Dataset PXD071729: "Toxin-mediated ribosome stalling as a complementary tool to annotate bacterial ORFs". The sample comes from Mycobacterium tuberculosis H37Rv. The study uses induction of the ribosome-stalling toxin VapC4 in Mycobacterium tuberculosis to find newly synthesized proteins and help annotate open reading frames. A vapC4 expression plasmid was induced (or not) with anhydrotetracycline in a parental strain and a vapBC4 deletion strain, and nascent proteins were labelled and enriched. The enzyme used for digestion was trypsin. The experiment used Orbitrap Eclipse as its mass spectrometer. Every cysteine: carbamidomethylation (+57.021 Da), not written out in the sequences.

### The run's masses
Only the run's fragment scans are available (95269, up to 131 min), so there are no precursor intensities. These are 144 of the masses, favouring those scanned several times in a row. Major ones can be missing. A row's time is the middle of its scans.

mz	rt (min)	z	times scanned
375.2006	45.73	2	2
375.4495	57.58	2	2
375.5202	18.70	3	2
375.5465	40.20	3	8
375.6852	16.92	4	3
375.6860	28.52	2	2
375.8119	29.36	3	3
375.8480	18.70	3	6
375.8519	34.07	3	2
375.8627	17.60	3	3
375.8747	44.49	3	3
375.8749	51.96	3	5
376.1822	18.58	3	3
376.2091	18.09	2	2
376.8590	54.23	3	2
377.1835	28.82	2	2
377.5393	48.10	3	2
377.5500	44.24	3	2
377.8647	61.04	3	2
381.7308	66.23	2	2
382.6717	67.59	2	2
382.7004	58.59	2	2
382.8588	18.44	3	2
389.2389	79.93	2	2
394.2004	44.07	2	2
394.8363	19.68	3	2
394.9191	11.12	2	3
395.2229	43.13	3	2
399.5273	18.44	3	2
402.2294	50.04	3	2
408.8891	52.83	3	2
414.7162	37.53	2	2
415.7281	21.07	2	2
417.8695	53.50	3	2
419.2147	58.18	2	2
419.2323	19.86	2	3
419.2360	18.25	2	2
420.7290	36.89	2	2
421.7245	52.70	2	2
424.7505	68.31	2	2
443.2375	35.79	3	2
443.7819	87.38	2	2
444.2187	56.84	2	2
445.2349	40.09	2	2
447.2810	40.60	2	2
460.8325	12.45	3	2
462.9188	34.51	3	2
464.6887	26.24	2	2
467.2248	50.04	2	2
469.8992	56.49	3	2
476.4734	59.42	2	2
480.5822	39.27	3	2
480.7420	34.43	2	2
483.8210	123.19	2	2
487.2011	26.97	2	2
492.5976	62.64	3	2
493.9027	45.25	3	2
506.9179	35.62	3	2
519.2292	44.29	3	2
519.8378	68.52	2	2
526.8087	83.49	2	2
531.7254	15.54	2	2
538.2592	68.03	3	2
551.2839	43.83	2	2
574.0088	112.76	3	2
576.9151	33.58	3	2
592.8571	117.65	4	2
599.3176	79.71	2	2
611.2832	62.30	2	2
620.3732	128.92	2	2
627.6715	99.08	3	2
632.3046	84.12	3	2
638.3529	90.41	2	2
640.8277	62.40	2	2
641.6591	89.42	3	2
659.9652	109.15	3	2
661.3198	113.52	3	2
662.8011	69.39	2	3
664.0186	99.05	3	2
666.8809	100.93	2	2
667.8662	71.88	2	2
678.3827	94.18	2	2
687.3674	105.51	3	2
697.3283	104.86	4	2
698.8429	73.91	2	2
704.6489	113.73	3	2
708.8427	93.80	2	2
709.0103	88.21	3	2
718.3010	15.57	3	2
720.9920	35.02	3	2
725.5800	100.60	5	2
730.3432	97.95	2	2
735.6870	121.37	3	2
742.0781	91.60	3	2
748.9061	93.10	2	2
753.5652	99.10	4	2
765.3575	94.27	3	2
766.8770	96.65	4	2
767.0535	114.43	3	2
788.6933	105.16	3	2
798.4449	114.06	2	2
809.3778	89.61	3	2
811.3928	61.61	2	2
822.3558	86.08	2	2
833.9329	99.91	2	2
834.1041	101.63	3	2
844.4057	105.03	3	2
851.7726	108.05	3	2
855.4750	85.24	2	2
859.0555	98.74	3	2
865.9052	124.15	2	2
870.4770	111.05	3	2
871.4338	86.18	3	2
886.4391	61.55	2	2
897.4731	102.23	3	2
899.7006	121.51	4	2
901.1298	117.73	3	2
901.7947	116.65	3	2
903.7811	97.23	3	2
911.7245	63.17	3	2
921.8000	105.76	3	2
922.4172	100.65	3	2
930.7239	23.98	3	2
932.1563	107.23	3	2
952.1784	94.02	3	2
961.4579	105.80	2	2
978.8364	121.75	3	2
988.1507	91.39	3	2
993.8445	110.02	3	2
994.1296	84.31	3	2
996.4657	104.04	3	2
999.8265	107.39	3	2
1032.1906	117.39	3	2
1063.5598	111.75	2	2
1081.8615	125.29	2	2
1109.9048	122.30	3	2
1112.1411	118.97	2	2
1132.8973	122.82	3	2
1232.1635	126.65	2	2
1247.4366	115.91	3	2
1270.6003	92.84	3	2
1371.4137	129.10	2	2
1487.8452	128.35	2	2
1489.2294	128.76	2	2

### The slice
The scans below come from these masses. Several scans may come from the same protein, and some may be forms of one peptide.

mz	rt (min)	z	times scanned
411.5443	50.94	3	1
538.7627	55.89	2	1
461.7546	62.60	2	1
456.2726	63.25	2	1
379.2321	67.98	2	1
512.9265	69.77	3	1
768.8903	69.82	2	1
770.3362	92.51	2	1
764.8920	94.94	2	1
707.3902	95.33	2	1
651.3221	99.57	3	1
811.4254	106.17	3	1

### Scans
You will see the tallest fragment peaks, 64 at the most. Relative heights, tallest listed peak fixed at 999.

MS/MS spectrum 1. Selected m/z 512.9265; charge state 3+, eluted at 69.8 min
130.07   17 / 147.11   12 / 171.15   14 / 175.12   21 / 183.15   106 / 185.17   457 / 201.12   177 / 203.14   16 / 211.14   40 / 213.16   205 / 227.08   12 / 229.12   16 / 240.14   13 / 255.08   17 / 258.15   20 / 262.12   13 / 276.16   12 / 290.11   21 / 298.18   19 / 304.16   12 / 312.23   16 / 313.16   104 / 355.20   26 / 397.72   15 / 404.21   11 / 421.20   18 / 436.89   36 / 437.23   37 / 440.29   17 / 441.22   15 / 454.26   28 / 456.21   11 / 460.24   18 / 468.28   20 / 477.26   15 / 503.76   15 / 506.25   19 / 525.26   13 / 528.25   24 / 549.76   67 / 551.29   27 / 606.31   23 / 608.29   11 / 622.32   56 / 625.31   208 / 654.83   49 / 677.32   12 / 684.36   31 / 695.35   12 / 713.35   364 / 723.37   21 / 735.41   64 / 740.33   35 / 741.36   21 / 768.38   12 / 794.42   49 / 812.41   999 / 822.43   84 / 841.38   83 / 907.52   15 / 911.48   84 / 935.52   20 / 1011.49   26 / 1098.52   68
Candidate: DIPLSGITDPSHER - 99%
Marked peaks:
* 625.31 = y5
* 201.12 = a2
* 313.16 = y5²⁺
* 841.38 = y7
* 1098.52 = y10
* 549.76 = y10²⁺
* 654.83 = y12²⁺
* 437.23 = y12³⁺ 13C
* 436.89 = y12³⁺
* 740.33 = y6
* 1011.49 = y9
* 355.20 = int. PLSG
* 528.25 = y4
* 606.31 = y11²⁺
* 175.12 = y1
* 258.15 = int. LSG
* 506.25 = y9²⁺
* 298.18 = a3
* 421.20 = y7²⁺
* 229.12 = b2
* 441.22 = y3
* 240.14 = int. LSG-H2O

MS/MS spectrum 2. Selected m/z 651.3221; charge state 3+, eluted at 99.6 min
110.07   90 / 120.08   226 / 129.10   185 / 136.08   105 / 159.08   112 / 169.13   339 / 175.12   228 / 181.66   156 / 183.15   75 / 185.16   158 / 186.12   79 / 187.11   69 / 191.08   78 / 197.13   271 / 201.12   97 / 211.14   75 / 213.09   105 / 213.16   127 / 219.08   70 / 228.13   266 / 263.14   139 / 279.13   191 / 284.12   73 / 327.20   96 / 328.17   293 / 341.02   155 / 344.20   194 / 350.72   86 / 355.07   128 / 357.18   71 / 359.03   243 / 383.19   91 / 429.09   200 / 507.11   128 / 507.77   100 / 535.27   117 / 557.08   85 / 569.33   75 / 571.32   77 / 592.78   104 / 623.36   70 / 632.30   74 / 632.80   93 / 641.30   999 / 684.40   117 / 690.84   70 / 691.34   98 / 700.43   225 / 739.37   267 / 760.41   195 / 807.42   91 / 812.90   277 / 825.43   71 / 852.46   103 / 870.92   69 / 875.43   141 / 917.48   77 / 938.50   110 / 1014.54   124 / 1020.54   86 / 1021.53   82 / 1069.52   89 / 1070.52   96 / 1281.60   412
Candidate: MPVFPVPDGHDQASWLR - 99%
Marked peaks:
* 641.30 = y11²⁺
* 1281.60 = y11
* 328.17 = b3
* 812.90 = y14²⁺
* 739.37 = y13²⁺
* 175.12 = y1
* 120.08 = imm. F
* 760.41 = y6
* 344.20 = int. PVF
* 875.43 = y7
* 535.27 = y9²⁺
* 592.78 = y10²⁺
* 691.34 = y12²⁺ 13C
* 1070.52 = y9 13C
* 632.80 = y11-H2O²⁺ 13C
* 110.07 = imm. H
* 1069.52 = y9
* 632.30 = y11-H2O²⁺
* 690.84 = y12²⁺

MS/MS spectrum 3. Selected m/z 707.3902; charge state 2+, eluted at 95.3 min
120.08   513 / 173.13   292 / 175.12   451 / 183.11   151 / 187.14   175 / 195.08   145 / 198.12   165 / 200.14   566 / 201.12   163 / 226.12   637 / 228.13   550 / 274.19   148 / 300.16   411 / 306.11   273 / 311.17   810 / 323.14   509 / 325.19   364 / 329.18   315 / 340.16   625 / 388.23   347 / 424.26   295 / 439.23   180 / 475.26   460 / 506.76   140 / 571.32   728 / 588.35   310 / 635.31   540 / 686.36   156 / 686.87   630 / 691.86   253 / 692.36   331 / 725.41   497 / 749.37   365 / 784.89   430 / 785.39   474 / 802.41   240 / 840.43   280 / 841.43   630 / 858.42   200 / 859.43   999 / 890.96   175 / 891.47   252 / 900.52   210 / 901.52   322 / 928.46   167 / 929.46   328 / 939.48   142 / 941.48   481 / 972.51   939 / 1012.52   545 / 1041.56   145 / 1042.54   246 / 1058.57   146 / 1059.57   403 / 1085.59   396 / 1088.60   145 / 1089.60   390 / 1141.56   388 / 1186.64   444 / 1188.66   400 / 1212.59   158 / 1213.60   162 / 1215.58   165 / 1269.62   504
Candidate: NLTIIGDAIDNVR - 99%
Marked peaks:
* 859.43 = y8
* 972.51 = y9
* 311.17 = b3-H2O
* 200.14 = a2
* 228.13 = b2
* 175.12 = y1
* 1186.64 = y11
* 300.16 = int. DAI
* 1085.59 = y10
* 388.23 = y3
* 329.18 = b3
* 424.26 = b4-H2O
* 802.41 = y7
* 274.19 = y2
Further peaks fit a co-eluting peptide: NPQVLADIGAEATDHLSAAAR/3 at m/z 707.36, with b3 340.16, b4 439.23, y5 475.26, y6 588.35, y7 725.41, y8 840.43, y9 941.48, y10 1012.52, y11 1141.56, y12 1212.59, y13 1269.62

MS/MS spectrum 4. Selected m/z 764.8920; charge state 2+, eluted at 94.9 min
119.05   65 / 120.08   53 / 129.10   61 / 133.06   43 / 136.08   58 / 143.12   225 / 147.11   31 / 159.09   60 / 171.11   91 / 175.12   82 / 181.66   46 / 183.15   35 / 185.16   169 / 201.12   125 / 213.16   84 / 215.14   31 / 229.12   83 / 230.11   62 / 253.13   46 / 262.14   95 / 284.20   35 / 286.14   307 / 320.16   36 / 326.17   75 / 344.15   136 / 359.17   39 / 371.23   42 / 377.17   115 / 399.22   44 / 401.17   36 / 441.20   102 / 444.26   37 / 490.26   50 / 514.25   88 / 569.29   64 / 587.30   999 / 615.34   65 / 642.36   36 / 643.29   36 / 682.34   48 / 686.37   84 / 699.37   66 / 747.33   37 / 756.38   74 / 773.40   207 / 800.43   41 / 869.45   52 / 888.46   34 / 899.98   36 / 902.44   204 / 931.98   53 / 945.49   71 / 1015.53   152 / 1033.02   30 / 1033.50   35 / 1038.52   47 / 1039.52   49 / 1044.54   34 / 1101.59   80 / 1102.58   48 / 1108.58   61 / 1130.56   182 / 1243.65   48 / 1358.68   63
Candidate: GIDLDLESVPLDDK - 99%
Marked peaks:
* 587.30 = y5
* 286.14 = b3
* 143.12 = a2
* 773.40 = y7
* 902.44 = y8
* 1130.56 = y10
* 1015.53 = y9
* 344.15 = int. DLD
* 201.12 = int. ID-CO
* 377.17 = y3
* 441.20 = int. PLDD
* 262.14 = y2
* 171.11 = b2
* 514.25 = b5
* 686.37 = y6
* 229.12 = int. ID
* 326.17 = int. PLD
* 756.38 = b7
* 569.29 = y5-H2O
* 1358.68 = y12
* 129.10 = y1-H2O
* 1243.65 = y11
* 399.22 = b4
* 371.23 = a4
* 147.11 = y1

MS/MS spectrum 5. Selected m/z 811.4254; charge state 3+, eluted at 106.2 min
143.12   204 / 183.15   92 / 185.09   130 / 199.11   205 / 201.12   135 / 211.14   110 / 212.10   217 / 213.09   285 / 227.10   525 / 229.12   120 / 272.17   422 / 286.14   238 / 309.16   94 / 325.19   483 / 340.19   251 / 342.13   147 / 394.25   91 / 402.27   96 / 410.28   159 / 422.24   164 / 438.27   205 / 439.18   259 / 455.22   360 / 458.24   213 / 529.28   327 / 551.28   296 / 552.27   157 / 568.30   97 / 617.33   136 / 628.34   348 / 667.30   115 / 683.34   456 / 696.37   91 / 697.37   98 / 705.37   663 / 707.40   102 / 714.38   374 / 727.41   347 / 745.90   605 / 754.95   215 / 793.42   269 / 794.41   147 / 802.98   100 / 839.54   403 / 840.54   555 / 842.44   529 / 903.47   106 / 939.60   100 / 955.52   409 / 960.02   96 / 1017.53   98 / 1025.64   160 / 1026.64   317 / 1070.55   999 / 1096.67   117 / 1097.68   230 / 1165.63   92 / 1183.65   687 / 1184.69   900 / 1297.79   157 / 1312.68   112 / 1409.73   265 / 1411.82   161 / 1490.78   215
Relative to scan 4, the neutral mass is about 903.48 Da heavier. Recurring here: that scan's b3. Shifted by that mass: that scan's y2 to 1165.63 (y10 here), y5 to 1490.78 (y13 here).
Candidate: GIDLDLESVPLDDKATYELLGR - 90%
Marked peaks:
* 745.90 = y13²⁺
* 286.14 = b3
* 1490.78 = y13
* 143.12 = a2
* 903.47 = y16²⁺
* 1017.53 = y18²⁺
* 697.37 = y12²⁺
* 960.02 = y17²⁺
* 1165.63 = y10
Further peaks fit a co-eluting peptide: LPNISASVPQLVAAIK/2 at m/z 810.99, with b2 211.14, b3 325.19, y4 402.27, b4 438.27, y8 839.54, y10 1025.64, y11 1096.67

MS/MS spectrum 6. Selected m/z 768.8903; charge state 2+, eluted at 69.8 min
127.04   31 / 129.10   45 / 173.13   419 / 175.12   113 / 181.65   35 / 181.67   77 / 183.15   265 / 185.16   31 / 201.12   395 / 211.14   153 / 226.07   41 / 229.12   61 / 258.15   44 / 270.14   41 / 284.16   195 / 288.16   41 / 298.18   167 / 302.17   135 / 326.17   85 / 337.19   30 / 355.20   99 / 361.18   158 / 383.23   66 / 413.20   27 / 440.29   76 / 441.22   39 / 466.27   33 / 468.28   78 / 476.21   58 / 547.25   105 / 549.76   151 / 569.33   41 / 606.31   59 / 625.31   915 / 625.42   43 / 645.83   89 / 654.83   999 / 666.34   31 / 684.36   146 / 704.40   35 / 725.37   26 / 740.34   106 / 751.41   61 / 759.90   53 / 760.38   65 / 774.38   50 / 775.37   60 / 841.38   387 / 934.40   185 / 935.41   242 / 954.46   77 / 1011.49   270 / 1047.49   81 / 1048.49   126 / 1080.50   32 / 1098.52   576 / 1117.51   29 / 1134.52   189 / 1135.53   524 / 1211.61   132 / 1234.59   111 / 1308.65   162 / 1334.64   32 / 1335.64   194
The same neutral mass as scan 1, at another charge and at about the same time. Recurring here: scan 1's y5, y6, y7, y9, y10, y10²⁺, y11²⁺ and y12²⁺.
Candidate: DIPLSGITDPSHER - 99%
Marked peaks:
* 654.83 = y12²⁺
* 625.31 = y5
* 1098.52 = y10
* 201.12 = a2
* 841.38 = y7
* 1011.49 = y9
* 183.15 = int. IP-CO
* 298.18 = a3
* 1308.65 = y12
* 211.14 = int. IP
* 549.76 = y10²⁺
* 1211.61 = y11
* 175.12 = y1
* 740.34 = y6
* 355.20 = int. PLSG
* 645.83 = y12-H2O²⁺
* 326.17 = b3
* 468.28 = int. PLSGI
* 954.46 = y8
* 760.38 = p-NH3²⁺
* 229.12 = b2
* 606.31 = y11²⁺
* 258.15 = int. LSG
* 569.33 = int. PLSGIT
* 441.22 = y3
* 1080.50 = y10-H2O
Further peaks fit a co-eluting peptide: TVTVSICQVADGER/2 at m/z 767.88, with b3 302.17, y3 361.18, y4 476.21, y5 547.25, y8 934.40, y9 1047.49, y10 1134.52, y12 1334.64

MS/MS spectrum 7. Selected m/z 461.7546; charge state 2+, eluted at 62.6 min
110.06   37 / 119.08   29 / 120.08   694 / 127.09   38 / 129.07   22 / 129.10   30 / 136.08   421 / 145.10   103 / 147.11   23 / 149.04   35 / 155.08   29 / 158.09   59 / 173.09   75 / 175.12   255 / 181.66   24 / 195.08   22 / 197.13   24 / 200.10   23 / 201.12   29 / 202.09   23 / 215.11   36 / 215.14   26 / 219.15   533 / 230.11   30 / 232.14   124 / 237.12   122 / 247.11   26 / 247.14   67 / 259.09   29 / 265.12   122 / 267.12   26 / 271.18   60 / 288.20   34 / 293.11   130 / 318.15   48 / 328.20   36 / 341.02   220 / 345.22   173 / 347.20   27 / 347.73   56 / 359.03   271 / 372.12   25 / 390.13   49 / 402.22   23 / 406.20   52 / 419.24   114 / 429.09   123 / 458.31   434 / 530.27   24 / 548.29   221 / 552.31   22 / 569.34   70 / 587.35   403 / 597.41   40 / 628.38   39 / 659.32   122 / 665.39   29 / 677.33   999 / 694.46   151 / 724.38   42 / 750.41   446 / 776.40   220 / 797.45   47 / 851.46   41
Candidate: ATYELLGR - 99%
Marked peaks:
* 750.41 = y6
* 458.31 = y4
* 136.08 = imm. Y
* 587.35 = y5
* 175.12 = y1
* 345.22 = y3
* 232.14 = y2
* 145.10 = a2
* 173.09 = b2
* 569.34 = y5-H2O
* 158.09 = y1-NH3
* 406.20 = int. YEL
* 318.15 = b3-H2O
* 851.46 = y7
* 328.20 = y3-NH3
* 215.11 = y2-NH3
* 155.08 = b2-H2O
Further peaks fit a co-eluting peptide: FVEEMIR/2 at m/z 462.24, with b2 247.14, y2 288.20, y3 419.24, y4 548.29, y5 677.33, y6 776.40

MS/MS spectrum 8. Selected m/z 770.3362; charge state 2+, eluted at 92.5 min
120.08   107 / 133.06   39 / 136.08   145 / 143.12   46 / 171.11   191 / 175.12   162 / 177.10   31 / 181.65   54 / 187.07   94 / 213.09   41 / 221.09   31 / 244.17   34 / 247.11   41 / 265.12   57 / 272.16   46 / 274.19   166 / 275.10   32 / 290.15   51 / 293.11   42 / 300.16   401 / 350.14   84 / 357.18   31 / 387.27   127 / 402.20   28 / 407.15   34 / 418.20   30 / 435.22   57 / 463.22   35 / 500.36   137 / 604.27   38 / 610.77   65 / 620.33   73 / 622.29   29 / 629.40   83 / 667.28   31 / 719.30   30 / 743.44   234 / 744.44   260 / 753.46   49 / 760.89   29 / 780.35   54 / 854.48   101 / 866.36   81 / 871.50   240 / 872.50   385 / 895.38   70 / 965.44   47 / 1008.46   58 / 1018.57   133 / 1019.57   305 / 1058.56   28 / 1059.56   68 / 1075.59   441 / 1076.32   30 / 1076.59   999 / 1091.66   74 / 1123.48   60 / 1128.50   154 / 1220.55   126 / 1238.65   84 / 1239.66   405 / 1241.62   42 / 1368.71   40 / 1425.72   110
Candidate: TSMPDIDIDFDDR - 90%
Marked peaks:
* 175.12 = y1
* 1220.55 = y10
* 120.08 = imm. F
* 895.38 = y7
* 610.77 = y10²⁺
* 1123.48 = y9
* 1008.46 = y8
* 780.35 = y6
* 290.15 = y2
* 667.28 = y11-H2O²⁺
Further peaks fit a co-eluting peptide: GELIYVFDGDEAGR/2 at m/z 770.87, with b2 187.07, b3 300.16, y6 604.27, y7 719.30, y8 866.36, y9 965.44, y10 1128.50

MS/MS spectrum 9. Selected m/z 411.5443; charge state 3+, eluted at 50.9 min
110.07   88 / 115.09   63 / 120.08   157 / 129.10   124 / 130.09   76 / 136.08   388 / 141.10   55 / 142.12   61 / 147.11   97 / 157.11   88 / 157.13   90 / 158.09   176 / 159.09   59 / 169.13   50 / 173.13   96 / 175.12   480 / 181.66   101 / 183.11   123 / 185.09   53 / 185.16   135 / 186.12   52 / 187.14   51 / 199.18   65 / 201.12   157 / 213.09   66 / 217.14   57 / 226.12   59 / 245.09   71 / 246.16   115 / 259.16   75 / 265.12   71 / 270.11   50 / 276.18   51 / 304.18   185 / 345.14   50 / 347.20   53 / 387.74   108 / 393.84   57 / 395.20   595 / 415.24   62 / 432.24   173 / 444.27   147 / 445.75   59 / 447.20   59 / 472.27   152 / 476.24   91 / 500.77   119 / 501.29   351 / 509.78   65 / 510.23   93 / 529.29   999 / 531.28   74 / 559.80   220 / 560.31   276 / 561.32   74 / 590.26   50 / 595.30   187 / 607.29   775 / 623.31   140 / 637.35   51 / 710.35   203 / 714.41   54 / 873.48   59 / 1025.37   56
Candidate: RFPAGPPDGYR - 99%
Marked peaks:
* 529.29 = b5
* 607.29 = y5
* 395.20 = y3
* 175.12 = y1
* 136.08 = imm. Y
* 501.29 = a5
* 304.18 = b2
* 158.09 = y1-NH3
* 120.08 = imm. F
* 472.27 = b4
* 444.27 = a4
* 510.23 = y4
* 157.11 = y1-H2O
* 213.09 = int. PD
* 226.12 = int. PAG
* 185.09 = int. PD-CO
* 276.18 = a2
* 270.11 = int. PDG
* 590.26 = y5-NH3

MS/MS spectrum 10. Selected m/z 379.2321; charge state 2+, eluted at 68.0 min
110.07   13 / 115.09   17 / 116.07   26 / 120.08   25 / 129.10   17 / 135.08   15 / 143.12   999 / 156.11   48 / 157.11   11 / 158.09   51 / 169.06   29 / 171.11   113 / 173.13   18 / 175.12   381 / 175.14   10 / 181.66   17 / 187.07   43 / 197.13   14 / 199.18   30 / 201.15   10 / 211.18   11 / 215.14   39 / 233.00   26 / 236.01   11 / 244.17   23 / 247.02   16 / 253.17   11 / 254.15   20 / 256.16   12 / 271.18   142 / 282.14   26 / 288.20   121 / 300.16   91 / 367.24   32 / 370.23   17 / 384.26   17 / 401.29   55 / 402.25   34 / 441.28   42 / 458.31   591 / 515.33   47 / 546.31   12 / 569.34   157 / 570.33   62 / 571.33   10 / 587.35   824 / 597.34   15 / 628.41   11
Candidate: GLEGLIR - 80%
Marked peaks:
* 143.12 = a2
* 587.35 = y5
* 458.31 = y4
* 175.12 = y1
* 569.34 = y5-H2O
* 271.18 = y2-NH3
* 288.20 = y2
* 171.11 = b2
* 300.16 = b3
* 401.29 = y3
* 158.09 = y1-NH3
* 187.07 = int. EG
* 441.28 = y4-NH3
* 169.06 = int. EG-H2O
* 282.14 = b3-H2O
* 370.23 = p-H2O²⁺
* 384.26 = y3-NH3
* 157.11 = y1-H2O

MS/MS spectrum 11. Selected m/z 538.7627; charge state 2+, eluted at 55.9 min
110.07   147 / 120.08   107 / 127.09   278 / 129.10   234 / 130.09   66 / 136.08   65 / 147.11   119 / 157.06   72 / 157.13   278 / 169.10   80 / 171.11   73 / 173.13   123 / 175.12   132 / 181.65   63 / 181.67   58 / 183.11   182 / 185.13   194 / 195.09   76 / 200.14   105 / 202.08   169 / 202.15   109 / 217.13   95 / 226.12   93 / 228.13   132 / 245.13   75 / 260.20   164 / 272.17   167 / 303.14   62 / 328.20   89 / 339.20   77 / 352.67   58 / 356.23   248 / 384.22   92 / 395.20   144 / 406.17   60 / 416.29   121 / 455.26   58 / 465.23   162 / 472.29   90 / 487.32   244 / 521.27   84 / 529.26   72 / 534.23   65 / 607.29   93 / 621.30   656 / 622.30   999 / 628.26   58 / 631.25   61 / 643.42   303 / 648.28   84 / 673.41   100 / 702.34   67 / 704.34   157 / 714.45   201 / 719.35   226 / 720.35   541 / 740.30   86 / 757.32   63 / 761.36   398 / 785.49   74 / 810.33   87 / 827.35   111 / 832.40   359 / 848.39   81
Compared with scan 9, this peptide measures about 156.10 Da lighter. Recurring here: scan 9's y1, y3 and y5.
Candidate: FPAGPPDGYR - 99%
Marked peaks:
* 761.36 = y7
* 832.40 = y8
* 465.23 = y9²⁺
* 704.34 = y6
* 395.20 = y3
* 175.12 = y1
* 120.08 = imm. F
* 217.13 = a2
* 607.29 = y5
* 245.13 = b2
* 136.08 = imm. Y
* 352.67 = y6²⁺
Further peaks fit a co-eluting peptide: SNMGHTQAAAGVAGVIK/3 at m/z 537.95, with y1 147.11, b2 202.08, y2 260.20, y4 416.29, y5 487.32, y7 643.42, y8 714.45, y9 785.49, b8 827.35

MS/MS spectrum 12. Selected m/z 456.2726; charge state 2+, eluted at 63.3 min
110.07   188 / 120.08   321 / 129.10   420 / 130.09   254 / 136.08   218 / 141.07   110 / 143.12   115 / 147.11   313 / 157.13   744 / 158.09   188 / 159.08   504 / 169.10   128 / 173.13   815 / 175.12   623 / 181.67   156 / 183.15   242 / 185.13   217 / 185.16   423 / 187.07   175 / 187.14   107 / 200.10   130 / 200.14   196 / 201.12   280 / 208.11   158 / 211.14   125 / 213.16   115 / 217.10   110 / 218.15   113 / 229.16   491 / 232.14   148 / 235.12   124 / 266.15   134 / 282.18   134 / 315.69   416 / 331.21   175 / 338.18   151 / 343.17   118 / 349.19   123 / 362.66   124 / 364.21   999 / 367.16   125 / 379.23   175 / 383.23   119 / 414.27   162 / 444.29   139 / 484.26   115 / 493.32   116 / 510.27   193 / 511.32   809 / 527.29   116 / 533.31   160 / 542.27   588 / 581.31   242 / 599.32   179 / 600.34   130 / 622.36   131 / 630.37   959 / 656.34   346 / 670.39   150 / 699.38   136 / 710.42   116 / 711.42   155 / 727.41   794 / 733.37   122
Candidate: ALPPAIMAK - 99%
Marked peaks:
* 364.21 = y7²⁺
* 630.37 = y6
* 727.41 = y7
* 157.13 = a2
* 129.10 = y1-H2O
* 315.69 = y6²⁺
* 147.11 = y1
* 201.12 = y2-NH3
* 130.09 = y1-NH3
* 581.31 = int. PPAIMA
* 185.13 = b2
* 200.14 = y2-H2O
* 510.27 = int. PPAIM
* 379.23 = b4
* 533.31 = y5
* 282.18 = b3
* 266.15 = int. PPA
* 349.19 = y3
* 484.26 = int. PAIMA
* 218.15 = y2

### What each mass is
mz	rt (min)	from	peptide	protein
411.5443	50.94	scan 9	RFPAGPPDGYR	dnaE1
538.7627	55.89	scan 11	FPAGPPDGYR	dnaE1
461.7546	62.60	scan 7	ATYELLGR	dnaE1
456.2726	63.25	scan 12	ALPPAIMAK	dnaE1
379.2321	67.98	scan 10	GLEGLIR (uncertain)	dnaE1, if the peptide is right
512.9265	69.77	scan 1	DIPLSGITDPSHER	dnaE1
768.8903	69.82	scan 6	DIPLSGITDPSHER	dnaE1
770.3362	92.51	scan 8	TSMPDIDIDFDDR	dnaE1
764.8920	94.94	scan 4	GIDLDLESVPLDDK	dnaE1
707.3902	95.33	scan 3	NLTIIGDAIDNVR	dnaE1
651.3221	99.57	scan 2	MPVFPVPDGHDQASWLR	dnaE1
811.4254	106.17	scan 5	GIDLDLESVPLDDKATYELLGR	dnaE1

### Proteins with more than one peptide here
- Scans 1, 2, 3, 4, 5, 6, 7, 8, 9, 11 and 12: 10 peptides of DNA polymerase III subunit alpha (dnaE1, P9WNT7). These scans cover residues 306-322, 332-342, 417-429, 484-506, 593-605 and 609-630 of its 1184 residues. Scan 10 may belong here too.